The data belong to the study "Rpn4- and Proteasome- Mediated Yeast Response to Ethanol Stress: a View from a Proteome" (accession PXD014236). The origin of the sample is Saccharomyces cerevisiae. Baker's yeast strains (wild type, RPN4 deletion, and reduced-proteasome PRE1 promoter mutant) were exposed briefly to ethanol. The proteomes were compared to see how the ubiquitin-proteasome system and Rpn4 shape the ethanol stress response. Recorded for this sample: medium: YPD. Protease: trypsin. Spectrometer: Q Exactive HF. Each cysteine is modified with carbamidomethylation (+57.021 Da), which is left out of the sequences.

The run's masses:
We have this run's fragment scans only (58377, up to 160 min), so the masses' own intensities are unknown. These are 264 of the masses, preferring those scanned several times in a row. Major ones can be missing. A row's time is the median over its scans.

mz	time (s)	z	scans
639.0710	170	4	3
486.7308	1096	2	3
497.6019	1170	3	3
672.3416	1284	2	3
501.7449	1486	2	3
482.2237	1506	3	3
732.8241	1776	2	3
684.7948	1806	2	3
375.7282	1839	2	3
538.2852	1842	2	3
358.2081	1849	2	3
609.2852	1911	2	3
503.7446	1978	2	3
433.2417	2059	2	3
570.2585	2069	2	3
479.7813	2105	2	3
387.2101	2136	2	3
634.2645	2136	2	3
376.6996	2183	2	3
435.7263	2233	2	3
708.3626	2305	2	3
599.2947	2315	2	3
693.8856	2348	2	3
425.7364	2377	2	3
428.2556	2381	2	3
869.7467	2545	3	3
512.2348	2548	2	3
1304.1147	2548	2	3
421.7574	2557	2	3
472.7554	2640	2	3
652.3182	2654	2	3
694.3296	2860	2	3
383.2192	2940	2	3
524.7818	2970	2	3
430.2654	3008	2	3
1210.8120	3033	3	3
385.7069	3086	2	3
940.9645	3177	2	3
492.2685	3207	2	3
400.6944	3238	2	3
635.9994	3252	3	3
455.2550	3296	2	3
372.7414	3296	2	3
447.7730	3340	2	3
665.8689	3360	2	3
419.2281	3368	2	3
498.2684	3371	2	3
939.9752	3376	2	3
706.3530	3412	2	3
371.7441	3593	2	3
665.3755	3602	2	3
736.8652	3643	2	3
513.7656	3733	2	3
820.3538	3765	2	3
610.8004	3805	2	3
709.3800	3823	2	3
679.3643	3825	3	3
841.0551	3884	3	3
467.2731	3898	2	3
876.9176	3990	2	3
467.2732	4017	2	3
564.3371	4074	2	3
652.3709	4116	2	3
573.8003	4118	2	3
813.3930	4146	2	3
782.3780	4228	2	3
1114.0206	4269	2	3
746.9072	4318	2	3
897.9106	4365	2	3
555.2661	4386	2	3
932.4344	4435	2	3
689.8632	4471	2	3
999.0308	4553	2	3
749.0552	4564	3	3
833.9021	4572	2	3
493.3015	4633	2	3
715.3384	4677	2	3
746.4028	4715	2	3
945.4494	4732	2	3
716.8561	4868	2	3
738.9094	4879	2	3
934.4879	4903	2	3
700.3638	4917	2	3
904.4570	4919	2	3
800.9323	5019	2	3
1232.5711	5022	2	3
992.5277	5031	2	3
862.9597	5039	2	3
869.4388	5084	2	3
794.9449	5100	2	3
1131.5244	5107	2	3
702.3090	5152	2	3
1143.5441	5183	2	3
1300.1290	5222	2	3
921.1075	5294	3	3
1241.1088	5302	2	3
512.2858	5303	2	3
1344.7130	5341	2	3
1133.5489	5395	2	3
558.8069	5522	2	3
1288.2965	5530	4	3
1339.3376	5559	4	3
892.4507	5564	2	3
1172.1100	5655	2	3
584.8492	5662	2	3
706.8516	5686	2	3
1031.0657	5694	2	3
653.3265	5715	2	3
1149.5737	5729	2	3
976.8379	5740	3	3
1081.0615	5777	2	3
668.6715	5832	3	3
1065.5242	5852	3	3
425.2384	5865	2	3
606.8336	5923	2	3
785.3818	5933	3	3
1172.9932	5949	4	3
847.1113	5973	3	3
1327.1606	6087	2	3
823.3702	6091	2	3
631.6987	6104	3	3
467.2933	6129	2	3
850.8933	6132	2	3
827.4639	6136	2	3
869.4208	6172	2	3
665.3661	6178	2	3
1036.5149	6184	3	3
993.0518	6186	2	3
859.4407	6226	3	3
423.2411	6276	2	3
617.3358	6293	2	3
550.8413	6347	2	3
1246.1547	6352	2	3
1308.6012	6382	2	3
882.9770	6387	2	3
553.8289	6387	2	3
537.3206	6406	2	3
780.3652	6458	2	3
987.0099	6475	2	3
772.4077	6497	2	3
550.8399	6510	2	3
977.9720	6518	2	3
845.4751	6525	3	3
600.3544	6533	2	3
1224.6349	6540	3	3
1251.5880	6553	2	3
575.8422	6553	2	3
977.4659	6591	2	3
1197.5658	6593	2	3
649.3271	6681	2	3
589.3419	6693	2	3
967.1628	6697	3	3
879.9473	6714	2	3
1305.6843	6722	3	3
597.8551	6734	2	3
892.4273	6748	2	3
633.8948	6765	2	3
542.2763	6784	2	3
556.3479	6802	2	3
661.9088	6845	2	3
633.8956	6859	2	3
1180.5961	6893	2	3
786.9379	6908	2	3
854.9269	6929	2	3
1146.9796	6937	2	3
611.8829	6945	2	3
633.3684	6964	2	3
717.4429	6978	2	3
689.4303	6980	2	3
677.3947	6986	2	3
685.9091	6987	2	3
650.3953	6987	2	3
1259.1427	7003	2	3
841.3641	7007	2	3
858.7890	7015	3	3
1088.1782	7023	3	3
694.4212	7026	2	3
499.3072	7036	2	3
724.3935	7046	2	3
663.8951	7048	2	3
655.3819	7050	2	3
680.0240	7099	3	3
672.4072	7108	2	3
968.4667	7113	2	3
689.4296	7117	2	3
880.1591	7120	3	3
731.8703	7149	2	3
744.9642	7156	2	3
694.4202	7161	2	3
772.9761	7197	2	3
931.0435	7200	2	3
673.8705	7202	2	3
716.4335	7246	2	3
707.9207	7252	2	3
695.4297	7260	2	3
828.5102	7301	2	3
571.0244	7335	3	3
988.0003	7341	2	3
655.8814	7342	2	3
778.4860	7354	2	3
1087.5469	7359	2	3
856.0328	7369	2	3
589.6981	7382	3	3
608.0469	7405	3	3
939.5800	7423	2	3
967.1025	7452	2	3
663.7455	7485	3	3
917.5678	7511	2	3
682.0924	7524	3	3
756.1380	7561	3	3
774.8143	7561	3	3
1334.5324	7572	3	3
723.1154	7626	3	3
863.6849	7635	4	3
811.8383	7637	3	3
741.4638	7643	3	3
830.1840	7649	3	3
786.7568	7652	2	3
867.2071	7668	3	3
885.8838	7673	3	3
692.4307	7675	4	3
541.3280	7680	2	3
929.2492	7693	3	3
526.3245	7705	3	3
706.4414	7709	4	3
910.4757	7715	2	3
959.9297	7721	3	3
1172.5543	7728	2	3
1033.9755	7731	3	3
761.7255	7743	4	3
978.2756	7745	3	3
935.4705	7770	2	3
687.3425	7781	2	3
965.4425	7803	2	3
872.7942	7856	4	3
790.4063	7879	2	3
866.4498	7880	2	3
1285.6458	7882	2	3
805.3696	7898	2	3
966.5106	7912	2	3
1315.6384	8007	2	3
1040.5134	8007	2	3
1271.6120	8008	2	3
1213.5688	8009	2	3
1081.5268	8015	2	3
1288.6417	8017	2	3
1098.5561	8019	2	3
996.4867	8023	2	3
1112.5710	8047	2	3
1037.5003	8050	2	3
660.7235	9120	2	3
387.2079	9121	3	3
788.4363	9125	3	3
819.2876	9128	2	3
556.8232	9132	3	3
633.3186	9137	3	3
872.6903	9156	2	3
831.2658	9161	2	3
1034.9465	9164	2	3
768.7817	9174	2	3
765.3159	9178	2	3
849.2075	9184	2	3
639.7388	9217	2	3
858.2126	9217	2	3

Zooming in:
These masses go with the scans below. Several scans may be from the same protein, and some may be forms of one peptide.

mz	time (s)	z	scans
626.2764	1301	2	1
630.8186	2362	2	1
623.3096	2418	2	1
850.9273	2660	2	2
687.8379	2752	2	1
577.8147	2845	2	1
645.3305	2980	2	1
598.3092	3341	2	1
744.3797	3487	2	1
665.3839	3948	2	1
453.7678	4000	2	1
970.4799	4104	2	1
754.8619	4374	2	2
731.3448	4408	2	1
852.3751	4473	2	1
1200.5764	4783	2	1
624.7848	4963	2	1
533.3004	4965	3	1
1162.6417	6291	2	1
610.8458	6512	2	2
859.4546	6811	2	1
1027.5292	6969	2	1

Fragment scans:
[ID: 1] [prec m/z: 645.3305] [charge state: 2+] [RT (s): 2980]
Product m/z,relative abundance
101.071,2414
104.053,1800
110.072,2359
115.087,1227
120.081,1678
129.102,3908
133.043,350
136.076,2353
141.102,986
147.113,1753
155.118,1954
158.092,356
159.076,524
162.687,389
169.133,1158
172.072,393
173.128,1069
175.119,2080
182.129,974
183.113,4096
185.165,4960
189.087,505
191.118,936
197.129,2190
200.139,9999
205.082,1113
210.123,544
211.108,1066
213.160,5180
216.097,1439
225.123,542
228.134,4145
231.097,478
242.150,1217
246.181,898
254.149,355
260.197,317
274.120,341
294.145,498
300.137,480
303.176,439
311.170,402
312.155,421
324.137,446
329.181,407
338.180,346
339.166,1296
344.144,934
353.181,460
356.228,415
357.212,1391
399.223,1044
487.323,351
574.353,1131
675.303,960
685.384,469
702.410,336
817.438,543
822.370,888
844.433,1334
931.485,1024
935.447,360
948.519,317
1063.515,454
Hits:
1) NLMNDQSLQVK	firm, 99%
From: Importin subunit beta-1 (KAP95, Q06142)
Peak labels: a(2) 200.139, b(2) 228.134, y(1)-H2O 129.102, immonium Q 101.071, immonium M 104.053, y(1) 147.113, y(3)-NH3 357.212, y(5) 574.353, b(2)-NH3 211.108, y(8) 931.485, y(2) 246.181, b(2)-H2O 210.123, y(7) 817.438, y(6)-NH3 685.384, y(3)-H2O 356.228, internal QSL 329.181, internal QSL-H2O 311.170, y(4) 487.323, y(6) 702.410

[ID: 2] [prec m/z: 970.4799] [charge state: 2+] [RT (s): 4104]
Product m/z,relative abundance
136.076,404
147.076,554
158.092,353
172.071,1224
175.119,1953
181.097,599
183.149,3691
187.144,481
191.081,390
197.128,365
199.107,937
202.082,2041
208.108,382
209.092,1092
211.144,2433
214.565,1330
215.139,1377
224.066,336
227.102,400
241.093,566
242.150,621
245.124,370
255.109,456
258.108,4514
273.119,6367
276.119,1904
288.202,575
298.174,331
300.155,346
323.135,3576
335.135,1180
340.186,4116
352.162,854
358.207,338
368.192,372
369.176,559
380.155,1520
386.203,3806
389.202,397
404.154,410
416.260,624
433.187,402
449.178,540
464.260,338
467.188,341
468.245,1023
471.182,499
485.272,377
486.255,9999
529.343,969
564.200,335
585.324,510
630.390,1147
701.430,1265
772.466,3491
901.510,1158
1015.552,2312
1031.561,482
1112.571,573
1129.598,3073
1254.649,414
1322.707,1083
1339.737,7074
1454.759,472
Hits:
1) EPNGSDPLNNEAATLQLR with an M+1 precursor	firm, 99%
From: Ubiquitin-conjugating enzyme E2-24 kDa (UBC8, P28263)
Peak labels: y(12) 1339.737, b(3)-H2O 323.135, y(7) 772.466, y(10) 1129.598, y(9) 1015.552, y(1) 175.119, b(4)-H2O 380.155, y(6) 701.430, y(8) 901.510, y(5) 630.390, b(2)-H2O 209.092, y(12)-NH3 1322.707, y(4) 529.343, a(2) 199.107, y(3) 416.260, y(2) 288.202, y(10)-NH3 1112.571, internal PNGSD 471.182, y(13) 1454.759, b(2) 227.102, y(1)-NH3 158.092, b(5)-H2O 467.188

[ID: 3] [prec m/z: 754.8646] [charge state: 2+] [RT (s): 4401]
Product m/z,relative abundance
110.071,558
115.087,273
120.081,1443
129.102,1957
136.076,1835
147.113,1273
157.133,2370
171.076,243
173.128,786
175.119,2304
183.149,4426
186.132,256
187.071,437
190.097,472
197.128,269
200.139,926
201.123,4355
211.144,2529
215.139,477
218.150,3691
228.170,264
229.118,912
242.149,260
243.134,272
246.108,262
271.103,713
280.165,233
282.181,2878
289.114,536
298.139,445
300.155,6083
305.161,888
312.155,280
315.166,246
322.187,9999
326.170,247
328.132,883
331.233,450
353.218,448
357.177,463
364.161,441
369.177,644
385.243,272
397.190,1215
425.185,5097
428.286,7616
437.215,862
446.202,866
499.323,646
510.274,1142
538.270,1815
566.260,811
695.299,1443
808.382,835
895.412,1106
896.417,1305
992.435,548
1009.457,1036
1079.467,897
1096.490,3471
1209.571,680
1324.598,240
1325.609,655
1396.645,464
Hits:
1) IADISNSLEEDFR	firm, 99%
From: Importin subunit beta-1 (KAP95, Q06142)
Peak labels: y(2) 322.187, b(3) 300.155, y(9) 1096.490, a(2) 157.133, y(1) 175.119, immonium F 120.081, y(5) 695.299, y(7) 895.412, y(8) 1009.457, y(9)-NH3 1079.467, y(2)-NH3 305.161, y(3) 437.215, y(6) 808.382, y(4) 566.260, internal SNS-H2O 271.103, y(10) 1209.571, y(8)-NH3 992.435, internal SNS 289.114, internal ISN 315.166, y(11) 1324.598

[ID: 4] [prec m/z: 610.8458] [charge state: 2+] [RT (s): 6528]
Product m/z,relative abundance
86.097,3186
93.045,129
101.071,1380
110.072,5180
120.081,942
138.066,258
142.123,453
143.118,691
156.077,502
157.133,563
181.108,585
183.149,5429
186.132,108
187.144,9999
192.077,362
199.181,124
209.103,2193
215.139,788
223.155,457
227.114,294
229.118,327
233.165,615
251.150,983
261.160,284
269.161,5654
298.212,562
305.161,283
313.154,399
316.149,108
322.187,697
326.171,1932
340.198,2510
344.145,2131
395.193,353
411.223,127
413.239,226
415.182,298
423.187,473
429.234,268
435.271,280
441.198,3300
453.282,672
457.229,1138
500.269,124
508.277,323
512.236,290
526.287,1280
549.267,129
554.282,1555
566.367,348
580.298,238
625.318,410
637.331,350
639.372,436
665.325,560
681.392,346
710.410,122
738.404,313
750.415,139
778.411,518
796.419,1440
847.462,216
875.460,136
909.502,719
Hits:
1) TLPLDDLIAHL	firm, 99%
From: Homoserine dehydrogenase (HOM6, P31116)
Peak labels: a(2) 187.144, y(2) 269.161, immonium H 110.072, internal PLDD 441.198, immonium L/I 86.097, y(3) 340.198, internal AH 209.103, internal LDD 344.145, internal PLD 326.171, internal PLDDL 554.282, y(7) 796.419, internal LDDL 457.229, y(2)-H2O 251.150, b(2) 215.139, y(8) 909.502, y(3)-H2O 322.187, y(4) 453.282, internal AH-CO 181.108, internal LIA 298.212, y(7)-H2O 778.411, y(5) 566.367, y(6) 681.392, internal LD 229.118, y(4)-H2O 435.271, internal DLIA 413.239

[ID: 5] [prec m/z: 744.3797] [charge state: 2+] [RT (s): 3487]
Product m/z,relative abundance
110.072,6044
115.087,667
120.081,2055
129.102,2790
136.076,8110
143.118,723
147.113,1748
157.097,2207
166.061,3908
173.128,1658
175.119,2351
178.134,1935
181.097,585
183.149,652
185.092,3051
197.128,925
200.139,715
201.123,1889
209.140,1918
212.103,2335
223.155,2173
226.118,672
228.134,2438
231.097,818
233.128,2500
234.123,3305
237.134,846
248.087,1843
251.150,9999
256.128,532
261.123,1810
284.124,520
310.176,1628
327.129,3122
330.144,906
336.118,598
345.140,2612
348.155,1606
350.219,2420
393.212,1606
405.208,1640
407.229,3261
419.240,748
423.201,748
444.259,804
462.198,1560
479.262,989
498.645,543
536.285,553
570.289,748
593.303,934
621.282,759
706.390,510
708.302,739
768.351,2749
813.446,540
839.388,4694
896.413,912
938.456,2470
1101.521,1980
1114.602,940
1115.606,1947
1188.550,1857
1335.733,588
Hits:
1) LHVELPDNYPYK	firm, 99%
From: Ubiquitin-conjugating enzyme E2-24 kDa (UBC8, P28263)
Peak labels: b(2) 251.150, immonium Y 136.076, immonium H 110.072, y(3) 407.229, internal PDN 327.129, y(1)-H2O 129.102, b(3) 350.219, a(2) 223.155, y(1) 147.113, y(2) 310.176, b(4) 479.262, y(7) 896.413, y(4) 570.289

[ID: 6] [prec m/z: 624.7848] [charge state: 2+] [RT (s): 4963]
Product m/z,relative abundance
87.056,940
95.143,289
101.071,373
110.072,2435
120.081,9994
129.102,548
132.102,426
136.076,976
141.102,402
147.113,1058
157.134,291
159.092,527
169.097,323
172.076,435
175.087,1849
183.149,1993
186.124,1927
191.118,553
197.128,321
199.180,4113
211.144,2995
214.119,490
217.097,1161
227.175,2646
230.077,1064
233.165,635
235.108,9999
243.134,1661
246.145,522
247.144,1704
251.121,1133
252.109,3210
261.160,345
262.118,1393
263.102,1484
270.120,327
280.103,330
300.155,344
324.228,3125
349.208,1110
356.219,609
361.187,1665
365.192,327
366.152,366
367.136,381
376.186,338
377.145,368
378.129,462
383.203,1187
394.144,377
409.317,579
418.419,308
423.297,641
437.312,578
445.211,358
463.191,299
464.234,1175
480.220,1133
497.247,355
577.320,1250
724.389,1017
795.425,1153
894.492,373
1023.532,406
Hits:
1) DFDNFINHNL	good, 85%
2) another sequence or form	speculative, 15%
From: Nucleoporin NIC96 (NIC96, P34077)
Peak labels: a(2) 235.108, immonium F 120.081, immonium H 110.072, b(2) 263.102, y(3) 383.203, y(4)-NH3 480.220, immonium N 87.056, y(2) 246.145, b(3) 378.129, y(1) 132.102, internal FDN 377.145, internal NHN 366.152, y(4) 497.247, y(3)-H2O 365.192

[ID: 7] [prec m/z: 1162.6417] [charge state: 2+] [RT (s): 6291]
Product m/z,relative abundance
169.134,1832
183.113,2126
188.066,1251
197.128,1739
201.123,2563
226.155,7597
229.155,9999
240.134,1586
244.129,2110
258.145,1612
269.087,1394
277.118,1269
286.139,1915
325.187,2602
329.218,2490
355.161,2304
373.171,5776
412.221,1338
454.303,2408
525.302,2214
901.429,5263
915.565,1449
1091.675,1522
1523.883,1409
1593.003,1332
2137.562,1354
Hits:
1) ISGVEVESPTSFPVQSLIPKPL	good, 90%
From: Homoserine dehydrogenase (HOM6, P31116)
Peak labels: y(2) 229.155, internal SGVE 373.171, internal PVQ 325.187, b(2) 201.123, y(4) 454.303, internal PVQSL 525.302, b(2)-H2O 183.113, internal SGV 244.129, internal GVE 286.139, b(3) 258.145, b(3)-H2O 240.134, y(10) 1091.675, y(14) 1523.883, internal PVQS 412.221

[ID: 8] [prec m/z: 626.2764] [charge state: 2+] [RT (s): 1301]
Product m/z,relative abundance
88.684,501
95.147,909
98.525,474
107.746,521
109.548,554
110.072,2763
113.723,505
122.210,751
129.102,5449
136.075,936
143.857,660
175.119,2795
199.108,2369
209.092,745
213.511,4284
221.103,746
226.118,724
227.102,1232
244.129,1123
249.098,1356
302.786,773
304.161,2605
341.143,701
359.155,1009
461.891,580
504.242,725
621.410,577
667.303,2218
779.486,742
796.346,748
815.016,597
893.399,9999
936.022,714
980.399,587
Hits:
1) KDDPEYAEER	firm, 99%
From: Transcription initiation factor IIF subunit alpha (TFG1, P41895)
Peak labels: y(7) 893.399, y(1) 175.119, y(2) 304.161, y(5) 667.303, b(2)-NH3 227.102, b(2) 244.129, b(3) 359.155, immonium Y 136.075, y(6) 796.346, y(4) 504.242, b(2)-H2O 226.118, b(3)-H2O 341.143

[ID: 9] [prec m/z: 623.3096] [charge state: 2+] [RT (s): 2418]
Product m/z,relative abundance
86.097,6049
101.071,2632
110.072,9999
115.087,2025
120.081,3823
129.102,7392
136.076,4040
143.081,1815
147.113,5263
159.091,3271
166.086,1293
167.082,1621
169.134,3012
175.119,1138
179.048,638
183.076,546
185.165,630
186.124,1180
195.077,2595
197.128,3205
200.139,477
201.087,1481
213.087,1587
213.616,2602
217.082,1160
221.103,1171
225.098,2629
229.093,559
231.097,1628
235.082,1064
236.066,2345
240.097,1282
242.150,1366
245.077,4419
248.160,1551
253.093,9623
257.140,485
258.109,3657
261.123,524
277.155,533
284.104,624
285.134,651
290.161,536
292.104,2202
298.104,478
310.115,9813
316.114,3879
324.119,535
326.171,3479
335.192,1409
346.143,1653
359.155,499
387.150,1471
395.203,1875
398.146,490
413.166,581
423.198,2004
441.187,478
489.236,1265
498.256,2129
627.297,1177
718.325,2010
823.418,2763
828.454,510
Hits:
1) DHGLPVEYSTK	firm, 99%
From: Nucleoporin NIC96 (NIC96, P34077)
Peak labels: immonium H 110.072, b(3) 310.115, b(2) 253.093, y(1)-H2O 129.102, immonium L/I 86.097, y(1) 147.113, immonium Y 136.076, internal PVE 326.171, internal PV 197.128, internal PV-CO 169.134, y(7) 823.418, a(2) 225.098, b(3)-H2O 292.104, y(4) 498.256, b(4) 423.198, a(4) 395.203, y(2) 248.160, y(3) 335.192, internal PVEY 489.236, y(5) 627.297, b(2)-H2O 235.082

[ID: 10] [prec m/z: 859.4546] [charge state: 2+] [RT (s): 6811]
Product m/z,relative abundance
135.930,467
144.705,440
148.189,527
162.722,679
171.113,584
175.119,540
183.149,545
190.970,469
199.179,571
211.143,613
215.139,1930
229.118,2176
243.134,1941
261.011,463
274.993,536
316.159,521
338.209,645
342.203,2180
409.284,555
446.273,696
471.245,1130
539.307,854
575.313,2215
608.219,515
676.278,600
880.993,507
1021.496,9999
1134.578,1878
Hits:
1) ELLDLLPFSDELSAR	firm, 99%
From: Nucleoporin NIC96 (NIC96, P34077)
Peak labels: y(9) 1021.496, y(5) 575.313, internal LLD 342.203, internal LD 229.118, b(2) 243.134, a(2) 215.139, y(10) 1134.578, b(4) 471.245, y(4) 446.273, b(3)-H2O 338.209, internal LP 211.143, internal LP-CO 183.149, y(1) 175.119, y(3)-NH3 316.159

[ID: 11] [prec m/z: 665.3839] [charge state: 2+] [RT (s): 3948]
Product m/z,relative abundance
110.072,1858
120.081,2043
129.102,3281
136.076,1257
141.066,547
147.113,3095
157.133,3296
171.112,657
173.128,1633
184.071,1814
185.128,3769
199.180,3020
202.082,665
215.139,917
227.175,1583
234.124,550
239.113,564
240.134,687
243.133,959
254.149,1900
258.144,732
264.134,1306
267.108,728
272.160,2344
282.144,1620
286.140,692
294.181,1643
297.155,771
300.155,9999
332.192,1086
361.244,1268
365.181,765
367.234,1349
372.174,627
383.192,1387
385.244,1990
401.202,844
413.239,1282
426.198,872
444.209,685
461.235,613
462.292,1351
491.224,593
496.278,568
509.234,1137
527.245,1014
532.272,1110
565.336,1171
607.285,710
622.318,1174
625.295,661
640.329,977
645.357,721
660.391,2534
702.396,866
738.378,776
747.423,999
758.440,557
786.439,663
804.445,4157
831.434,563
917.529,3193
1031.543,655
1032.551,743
Hits:
1) ADLILGSPTTTIK	firm, 98%
From: Protein BCP1 (BCP1, Q06338)
Peak labels: b(3) 300.155, y(8) 804.445, y(1)-H2O 129.102, y(9) 917.529, y(1) 147.113, y(6) 660.391, a(3) 272.160, a(4) 385.244, b(3)-H2O 282.144, y(4) 462.292, b(4) 413.239, y(3) 361.244, b(6)-H2O 565.336, y(7) 747.423, internal PTTT 401.202, internal LGS 258.144, internal SPT 286.140, internal LGS-H2O 240.134, y(8)-H2O 786.439

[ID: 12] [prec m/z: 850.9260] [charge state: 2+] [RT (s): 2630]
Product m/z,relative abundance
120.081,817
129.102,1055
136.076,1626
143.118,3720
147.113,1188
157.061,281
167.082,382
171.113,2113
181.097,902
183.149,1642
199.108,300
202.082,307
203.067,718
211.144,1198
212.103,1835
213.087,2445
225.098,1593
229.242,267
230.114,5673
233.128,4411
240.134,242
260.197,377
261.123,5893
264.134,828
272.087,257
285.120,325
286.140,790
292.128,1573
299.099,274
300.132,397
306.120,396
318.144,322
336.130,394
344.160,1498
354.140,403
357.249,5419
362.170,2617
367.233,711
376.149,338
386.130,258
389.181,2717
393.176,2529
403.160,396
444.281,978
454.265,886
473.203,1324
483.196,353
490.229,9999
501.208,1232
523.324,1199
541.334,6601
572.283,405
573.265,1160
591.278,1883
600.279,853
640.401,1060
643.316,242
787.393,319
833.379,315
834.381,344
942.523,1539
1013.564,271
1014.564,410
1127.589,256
Hits:
1) AVDSSNNASNTVPSPIK	firm, 99%
From: Transcription initiation factor IIF subunit alpha (TFG1, P41895)
Peak labels: y(5) 541.334, y(3) 357.249, a(2) 143.118, b(2) 171.113, y(9) 942.523, y(5)-H2O 523.324, y(1) 147.113, y(6) 640.401, y(1)-H2O 129.102, y(4) 444.281, b(3) 286.140, internal NNA 300.132, internal SSNN 403.160, y(2) 260.197, y(10) 1013.564

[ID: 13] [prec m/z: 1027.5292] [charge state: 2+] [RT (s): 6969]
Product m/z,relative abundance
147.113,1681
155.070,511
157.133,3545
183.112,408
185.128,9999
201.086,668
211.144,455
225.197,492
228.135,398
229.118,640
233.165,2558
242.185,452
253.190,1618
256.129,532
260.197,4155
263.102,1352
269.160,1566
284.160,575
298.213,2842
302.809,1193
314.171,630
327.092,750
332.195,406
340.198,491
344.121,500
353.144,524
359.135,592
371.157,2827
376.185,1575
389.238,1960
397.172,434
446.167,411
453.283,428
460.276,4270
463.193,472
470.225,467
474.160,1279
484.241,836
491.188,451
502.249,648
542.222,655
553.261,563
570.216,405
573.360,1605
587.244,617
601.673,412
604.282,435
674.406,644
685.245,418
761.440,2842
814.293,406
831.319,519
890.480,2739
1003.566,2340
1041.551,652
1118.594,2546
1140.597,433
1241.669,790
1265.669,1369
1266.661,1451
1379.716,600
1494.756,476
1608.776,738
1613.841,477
Hits:
1) LALFDNNFDLESTLAELK with an M+1 precursor	firm, 99%
From: Elongation factor 1 alpha-like protein (HBS1, P32769)
Peak labels: b(2) 185.128, y(4) 460.276, y(2) 260.197, a(2) 157.133, b(3) 298.213, y(7) 761.440, y(8) 890.480, y(10) 1118.594, y(9) 1003.566, y(3) 389.238, y(1) 147.113, y(5) 573.360, internal LFD 376.185, y(11) 1265.669, internal FD 263.102, y(14) 1608.776, internal AE 201.086, y(6) 674.406, internal DL 229.118, internal LAE 314.171, y(12) 1379.716, internal DNN 344.121, y(2)-H2O 242.185, internal FDNN 491.188, internal ALF 332.195

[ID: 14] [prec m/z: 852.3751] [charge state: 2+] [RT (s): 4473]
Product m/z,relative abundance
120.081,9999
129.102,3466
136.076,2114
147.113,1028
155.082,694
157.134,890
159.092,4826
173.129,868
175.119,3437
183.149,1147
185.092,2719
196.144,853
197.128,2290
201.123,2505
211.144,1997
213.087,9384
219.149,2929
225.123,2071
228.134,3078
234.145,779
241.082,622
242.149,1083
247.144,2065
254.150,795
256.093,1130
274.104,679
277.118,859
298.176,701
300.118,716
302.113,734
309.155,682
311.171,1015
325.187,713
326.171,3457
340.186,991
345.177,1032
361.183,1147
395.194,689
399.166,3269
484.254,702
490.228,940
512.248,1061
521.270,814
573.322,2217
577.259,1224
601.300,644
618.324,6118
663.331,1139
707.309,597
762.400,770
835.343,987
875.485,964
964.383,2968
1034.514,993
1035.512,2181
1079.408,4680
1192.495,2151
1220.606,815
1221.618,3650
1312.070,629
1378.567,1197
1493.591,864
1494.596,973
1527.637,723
Hits:
1) LPDWLDEEESEGER	firm, 99%
From: Elongation factor 1 alpha-like protein (HBS1, P32769)
Peak labels: immonium W 159.092, y(9) 1079.408, b(3) 326.171, y(1) 175.119, internal PDW 399.166, y(8) 964.383, y(10) 1192.495, b(2) 211.144, y(5) 577.259, y(11) 1378.567, y(3) 361.183, a(2) 183.149, internal SEG-H2O 256.093, b(4) 512.248, y(7) 835.343, y(12) M+1 1494.596, y(4) 490.228, y(12) 1493.591, a(4) 484.254, a(3) 298.176, internal SEG 274.104

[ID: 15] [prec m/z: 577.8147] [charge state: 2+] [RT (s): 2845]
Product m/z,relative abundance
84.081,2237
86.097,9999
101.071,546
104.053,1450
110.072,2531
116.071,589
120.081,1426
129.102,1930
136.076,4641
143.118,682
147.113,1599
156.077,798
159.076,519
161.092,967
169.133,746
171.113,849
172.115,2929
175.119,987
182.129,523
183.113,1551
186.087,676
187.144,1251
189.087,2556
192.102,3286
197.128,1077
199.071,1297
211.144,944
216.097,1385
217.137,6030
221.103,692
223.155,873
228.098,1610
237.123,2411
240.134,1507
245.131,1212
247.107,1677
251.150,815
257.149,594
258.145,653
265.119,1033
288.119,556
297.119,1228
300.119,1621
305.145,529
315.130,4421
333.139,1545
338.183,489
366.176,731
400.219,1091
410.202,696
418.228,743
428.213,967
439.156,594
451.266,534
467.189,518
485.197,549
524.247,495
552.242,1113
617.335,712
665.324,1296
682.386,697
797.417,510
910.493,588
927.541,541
Hits:
1) MILDHEGLVK	fair, 65%
2) another sequence or form	speculative, 35%
From: Protein BCP1 (BCP1, Q06338), if the peptide is right
Peak labels: immonium L/I 86.097, a(2) 217.137, immonium H 110.072, immonium K-NH3 84.081, y(1)-H2O 129.102, y(1) 147.113, immonium M 104.053, b(2) 245.131, internal LDH 366.176, y(6) 682.386, internal DHEG 439.156, y(8) 910.493, y(7) 797.417

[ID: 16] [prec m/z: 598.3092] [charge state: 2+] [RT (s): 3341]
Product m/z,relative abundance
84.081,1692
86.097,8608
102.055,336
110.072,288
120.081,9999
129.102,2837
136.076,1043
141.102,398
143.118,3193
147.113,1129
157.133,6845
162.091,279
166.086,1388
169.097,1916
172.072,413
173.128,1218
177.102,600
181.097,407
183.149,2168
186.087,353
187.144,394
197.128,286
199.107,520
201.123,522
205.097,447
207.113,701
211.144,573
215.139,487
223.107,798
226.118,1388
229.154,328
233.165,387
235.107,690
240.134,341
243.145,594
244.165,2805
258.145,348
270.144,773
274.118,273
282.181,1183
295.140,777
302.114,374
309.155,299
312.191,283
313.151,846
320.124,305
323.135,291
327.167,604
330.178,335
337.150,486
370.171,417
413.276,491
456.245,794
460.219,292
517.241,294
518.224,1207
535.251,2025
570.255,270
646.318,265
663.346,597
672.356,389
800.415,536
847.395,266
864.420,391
Hits:
1) ALFSNKPTNGF	good, 85%
2) another sequence or form	speculative, 15%
From: Homoserine dehydrogenase (HOM6, P31116)
Peak labels: immonium F 120.081, immonium L/I 86.097, a(2) 157.133, y(5) 535.251, immonium K-NH3 84.081, y(1) 166.086, y(5)-NH3 518.224, internal PTN 313.151, y(2) 223.107, internal PTN-H2O 295.140, internal FS-CO 207.113, internal FS 235.107, y(6) 663.346, internal NK 243.145, internal PT 199.107, y(3) 337.150, y(2)-H2O 205.097, internal PTNG 370.171, internal NG 172.072, internal PT-H2O 181.097, y(8) 864.420, internal SNK 330.178, y(3)-NH3 320.124, y(5)-H2O 517.241, y(8)-NH3 847.395, y(6)-NH3 646.318

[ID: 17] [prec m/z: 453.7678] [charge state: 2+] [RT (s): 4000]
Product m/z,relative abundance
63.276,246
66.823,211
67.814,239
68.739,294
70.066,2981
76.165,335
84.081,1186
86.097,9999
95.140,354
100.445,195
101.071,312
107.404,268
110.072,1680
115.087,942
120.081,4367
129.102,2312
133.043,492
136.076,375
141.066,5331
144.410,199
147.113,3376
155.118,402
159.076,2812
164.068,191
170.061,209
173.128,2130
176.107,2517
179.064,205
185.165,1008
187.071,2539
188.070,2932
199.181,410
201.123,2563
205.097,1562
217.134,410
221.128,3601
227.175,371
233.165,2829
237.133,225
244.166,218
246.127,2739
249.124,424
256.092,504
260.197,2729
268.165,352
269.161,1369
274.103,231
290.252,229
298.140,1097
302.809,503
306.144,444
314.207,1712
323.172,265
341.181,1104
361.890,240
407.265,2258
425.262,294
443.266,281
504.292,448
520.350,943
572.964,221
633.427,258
Hits:
1) ADSLIFIK	firm, 99%
From: Importin subunit beta-1 (KAP95, Q06142)
Peak labels: immonium L/I 86.097, immonium F 120.081, y(1) 147.113, a(2) 159.076, y(2) 260.197, b(2) 187.071, y(1)-H2O 129.102, y(3) 407.265, internal SLI 314.207, immonium K-NH3 84.081, y(4) 520.350, b(3)-H2O 256.092, y(5) 633.427, b(3) 274.103

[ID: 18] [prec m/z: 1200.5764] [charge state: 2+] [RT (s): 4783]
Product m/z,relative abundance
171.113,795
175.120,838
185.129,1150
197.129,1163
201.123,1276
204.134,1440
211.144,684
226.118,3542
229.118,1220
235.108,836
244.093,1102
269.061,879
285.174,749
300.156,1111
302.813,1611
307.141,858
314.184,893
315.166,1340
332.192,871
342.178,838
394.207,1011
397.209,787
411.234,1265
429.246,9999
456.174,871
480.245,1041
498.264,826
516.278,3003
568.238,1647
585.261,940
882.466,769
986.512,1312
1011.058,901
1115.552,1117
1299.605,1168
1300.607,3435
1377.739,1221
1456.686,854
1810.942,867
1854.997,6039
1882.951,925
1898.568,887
Hits:
1) AIDGNNIN(deam)EETIELDELSPQGK	fair, 65%
2) AIDGNNINEETIELDELSPQGK with an M+1 precursor	speculative, 25%
Deamidation and a 13C precursor both add about 1 Da.
From: Inorganic phosphate transporter PHO87 (PHO87, P25360)
Peak labels under the best match: y(4) 429.246, y(5) 516.278, b(6)-NH3 568.238, y(2) 204.134, y(3)-NH3 315.166, y(9) 986.512, y(4)-H2O 411.234, b(2) 185.129, y(10) 1115.552, b(3) 300.156, b(6) 585.261, y(3)-H2O 314.184, y(3) 332.192, internal NNI 342.178, y(5)-H2O 498.264

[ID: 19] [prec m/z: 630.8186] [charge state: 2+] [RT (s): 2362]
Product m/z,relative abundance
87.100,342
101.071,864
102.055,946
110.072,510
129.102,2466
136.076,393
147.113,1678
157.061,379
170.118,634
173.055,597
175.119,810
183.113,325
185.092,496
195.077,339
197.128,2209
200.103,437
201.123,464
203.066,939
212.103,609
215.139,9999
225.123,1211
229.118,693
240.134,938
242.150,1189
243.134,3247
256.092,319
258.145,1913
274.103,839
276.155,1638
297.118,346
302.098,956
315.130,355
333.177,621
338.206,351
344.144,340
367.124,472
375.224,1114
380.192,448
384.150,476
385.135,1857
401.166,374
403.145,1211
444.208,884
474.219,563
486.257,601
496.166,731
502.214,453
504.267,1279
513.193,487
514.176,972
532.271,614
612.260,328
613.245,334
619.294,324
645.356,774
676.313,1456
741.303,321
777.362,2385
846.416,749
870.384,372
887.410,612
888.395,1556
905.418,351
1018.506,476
Hits:
1) EIIQTGDEVEK	firm, 99%
From: Homoserine dehydrogenase (HOM6, P31116)
Peak labels: a(2) 215.139, b(2) 243.134, y(1)-H2O 129.102, y(7) 777.362, y(2)-H2O 258.145, y(1) 147.113, y(2) 276.155, y(8)-NH3 888.395, y(6) 676.313, y(4) 504.267, b(2)-H2O 225.123, internal TGDE 403.145, internal IQ 242.150, y(3) 375.224, internal GDE 302.098, a(1) 102.055, y(8)-H2O^2+ 444.208, immonium Q 101.071, internal TGD 274.103, internal EV 229.118, y(8)-H2O 887.410, y(4)-H2O 486.257, internal GD 173.055, y(9) 1018.506, internal EV-CO 201.123, internal GDEV 401.166, y(8) 905.418, b(3)-H2O 338.206, internal DEV 344.144, y(5) 619.294, internal TGD-H2O 256.092

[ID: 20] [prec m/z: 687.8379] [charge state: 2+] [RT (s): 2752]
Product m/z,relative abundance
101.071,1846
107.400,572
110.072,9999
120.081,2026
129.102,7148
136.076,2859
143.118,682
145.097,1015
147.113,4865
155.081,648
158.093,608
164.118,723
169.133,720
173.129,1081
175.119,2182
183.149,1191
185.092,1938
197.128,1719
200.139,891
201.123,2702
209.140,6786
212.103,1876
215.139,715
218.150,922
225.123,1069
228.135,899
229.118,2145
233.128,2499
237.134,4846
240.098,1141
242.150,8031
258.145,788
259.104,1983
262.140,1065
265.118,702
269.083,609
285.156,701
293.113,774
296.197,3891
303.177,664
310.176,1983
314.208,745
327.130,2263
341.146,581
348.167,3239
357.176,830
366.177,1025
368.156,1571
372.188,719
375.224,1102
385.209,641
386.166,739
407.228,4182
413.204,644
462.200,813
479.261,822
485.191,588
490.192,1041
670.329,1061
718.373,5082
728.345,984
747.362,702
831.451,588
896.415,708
Relative to scan 5, this peptide measures about 113.08 Da lighter. Shared peaks include that scan's y(1), y(2), y(3) and y(7). Moved by the same mass: that scan's b(3) to 237.134 (b(2) here), b(4) to 366.177 (b(3) here).
Hits:
1) HVELPDNYPYK	firm, 99%
From: Ubiquitin-conjugating enzyme E2-24 kDa (UBC8, P28263)
Peak labels: immonium H 110.072, y(1)-H2O 129.102, a(2) 209.140, y(1) 147.113, b(2) 237.134, y(3) 407.228, b(3)-H2O 348.167, immonium Y 136.076, internal PDN 327.130, y(2) 310.176, internal PDNY 490.192, b(3) 366.177, b(4) 479.261, y(7) 896.415

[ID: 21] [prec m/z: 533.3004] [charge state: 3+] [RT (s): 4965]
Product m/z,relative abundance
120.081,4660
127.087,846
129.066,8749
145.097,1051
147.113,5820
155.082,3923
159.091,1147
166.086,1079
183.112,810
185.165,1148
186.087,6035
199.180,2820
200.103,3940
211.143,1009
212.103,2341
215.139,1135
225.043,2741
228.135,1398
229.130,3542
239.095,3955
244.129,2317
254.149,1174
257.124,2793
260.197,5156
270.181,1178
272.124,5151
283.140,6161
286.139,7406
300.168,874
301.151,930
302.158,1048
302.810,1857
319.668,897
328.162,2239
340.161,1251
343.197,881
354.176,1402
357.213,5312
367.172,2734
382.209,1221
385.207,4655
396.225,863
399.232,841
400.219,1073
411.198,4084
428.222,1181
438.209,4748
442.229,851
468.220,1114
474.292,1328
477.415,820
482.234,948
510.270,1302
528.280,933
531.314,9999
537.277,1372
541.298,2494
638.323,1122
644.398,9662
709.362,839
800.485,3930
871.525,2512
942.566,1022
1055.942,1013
Hits:
1) GAGAGAAVTAAGVLGDVIK	firm, 99%
From: Homoserine dehydrogenase (HOM6, P31116)
Peak labels: y(5) 531.314, y(6) 644.398, b(2) 129.066, internal LGD 286.139, b(3) 186.087, y(1) 147.113, y(2) 260.197, internal GDV 272.124, b(7)-H2O 438.209, internal VLGD 385.207, internal AGA 200.103, y(8) 800.485, a(4) 229.130, b(4) 257.124, b(6)-H2O 367.172, y(9) 871.525, internal TAA 244.129, internal AGV 228.135, b(8)-H2O 537.277, y(4) 474.292, internal GVL 270.181, b(9)-H2O 638.323, y(10) 942.566, internal TAAG 301.151, internal AAVT 343.197, b(10)-H2O 709.362

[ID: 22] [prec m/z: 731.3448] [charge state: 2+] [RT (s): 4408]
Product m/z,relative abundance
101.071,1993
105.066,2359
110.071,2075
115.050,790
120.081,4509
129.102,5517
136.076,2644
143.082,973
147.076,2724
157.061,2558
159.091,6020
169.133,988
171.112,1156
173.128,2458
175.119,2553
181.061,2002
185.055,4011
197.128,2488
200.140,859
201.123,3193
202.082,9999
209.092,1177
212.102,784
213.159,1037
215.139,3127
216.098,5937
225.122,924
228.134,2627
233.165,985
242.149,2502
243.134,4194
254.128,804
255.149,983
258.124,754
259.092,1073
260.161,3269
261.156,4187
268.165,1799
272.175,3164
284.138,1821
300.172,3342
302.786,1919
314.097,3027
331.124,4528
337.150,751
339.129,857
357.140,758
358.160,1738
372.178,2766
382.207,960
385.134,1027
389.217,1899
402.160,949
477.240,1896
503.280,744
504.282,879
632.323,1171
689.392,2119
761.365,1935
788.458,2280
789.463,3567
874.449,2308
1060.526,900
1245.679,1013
Hits:
1) SNEAWLEELENK	firm, 99%
From: Biogenesis of lysosome-related organelles complex 1 subunit BLI1 (BLI1, P35727)
Peak labels: b(2) 202.082, immonium W 159.091, y(1)-H2O 129.102, b(3) 331.124, y(2) 261.156, b(2)-NH3 185.055, b(3)-NH3 314.097, y(6)-H2O^2+ 372.178, y(7) 874.449, y(6) 761.365, y(5) 632.323, b(4)-NH3 385.134, b(4) 402.160, y(8) 1060.526, y(4) 503.280

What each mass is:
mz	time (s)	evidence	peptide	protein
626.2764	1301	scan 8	KDDPEYAEER	TFG1
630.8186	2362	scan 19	EIIQTGDEVEK	HOM6
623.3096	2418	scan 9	DHGLPVEYSTK	NIC96
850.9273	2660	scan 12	AVDSSNNASNTVPSPIK	TFG1
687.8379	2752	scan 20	HVELPDNYPYK	UBC8
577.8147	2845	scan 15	MILDHEGLVK (uncertain)	BCP1, if the peptide is right
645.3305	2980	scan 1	NLMNDQSLQVK	KAP95
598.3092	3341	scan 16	ALFSNKPTNGF	HOM6
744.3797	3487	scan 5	LHVELPDNYPYK	UBC8
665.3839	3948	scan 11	ADLILGSPTTTIK	BCP1
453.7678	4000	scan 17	ADSLIFIK	KAP95
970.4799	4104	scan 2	EPNGSDPLNNEAATLQLR with an M+1 precursor	UBC8
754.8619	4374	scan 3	IADISNSLEEDFR	KAP95
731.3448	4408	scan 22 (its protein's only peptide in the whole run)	SNEAWLEELENK	BLI1 (rests on one peptide)
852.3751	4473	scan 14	LPDWLDEEESEGER	HBS1
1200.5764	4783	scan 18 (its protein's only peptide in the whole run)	AIDGNNIN(deam)EETIELDELSPQGK (uncertain)	PHO87 (rests on one peptide)
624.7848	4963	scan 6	DFDNFINHNL	NIC96
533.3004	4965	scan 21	GAGAGAAVTAAGVLGDVIK	HOM6
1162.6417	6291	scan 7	ISGVEVESPTSFPVQSLIPKPL	HOM6
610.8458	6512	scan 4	TLPLDDLIAHL	HOM6
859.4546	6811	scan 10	ELLDLLPFSDELSAR	NIC96
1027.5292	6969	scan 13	LALFDNNFDLESTLAELK with an M+1 precursor	HBS1

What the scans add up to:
- Scans 1, 3 and 17: 3 peptides of Importin subunit beta-1 (KAP95, Q06142). These scans cover residues 206-213, 418-428 and 663-675 of its 861 residues.
- Scans 2, 5 and 20: 3 peptides of Ubiquitin-conjugating enzyme E2-24 kDa (UBC8, P28263). These scans cover residues 51-62 and 113-130 of its 218 residues.
- Scans 4, 7, 16, 19 and 21: 5 peptides of Homoserine dehydrogenase (HOM6, P31116). These scans cover residues 70-80, 129-139, 158-168, 230-251 and 336-354 of its 359 residues.
- Scans 6, 9 and 10: 3 peptides of Nucleoporin NIC96 (NIC96, P34077). These scans cover residues 135-144, 379-389 and 740-754 of its 839 residues.
- Scans 8 and 12: 2 peptides of Transcription initiation factor IIF subunit alpha (TFG1, P41895). These scans cover residues 61-70 and 642-658 of its 735 residues.
- Scans 13 and 14: 2 peptides of Elongation factor 1 alpha-like protein (HBS1, P32769). These scans cover residues 58-75 and 115-128 of its 611 residues.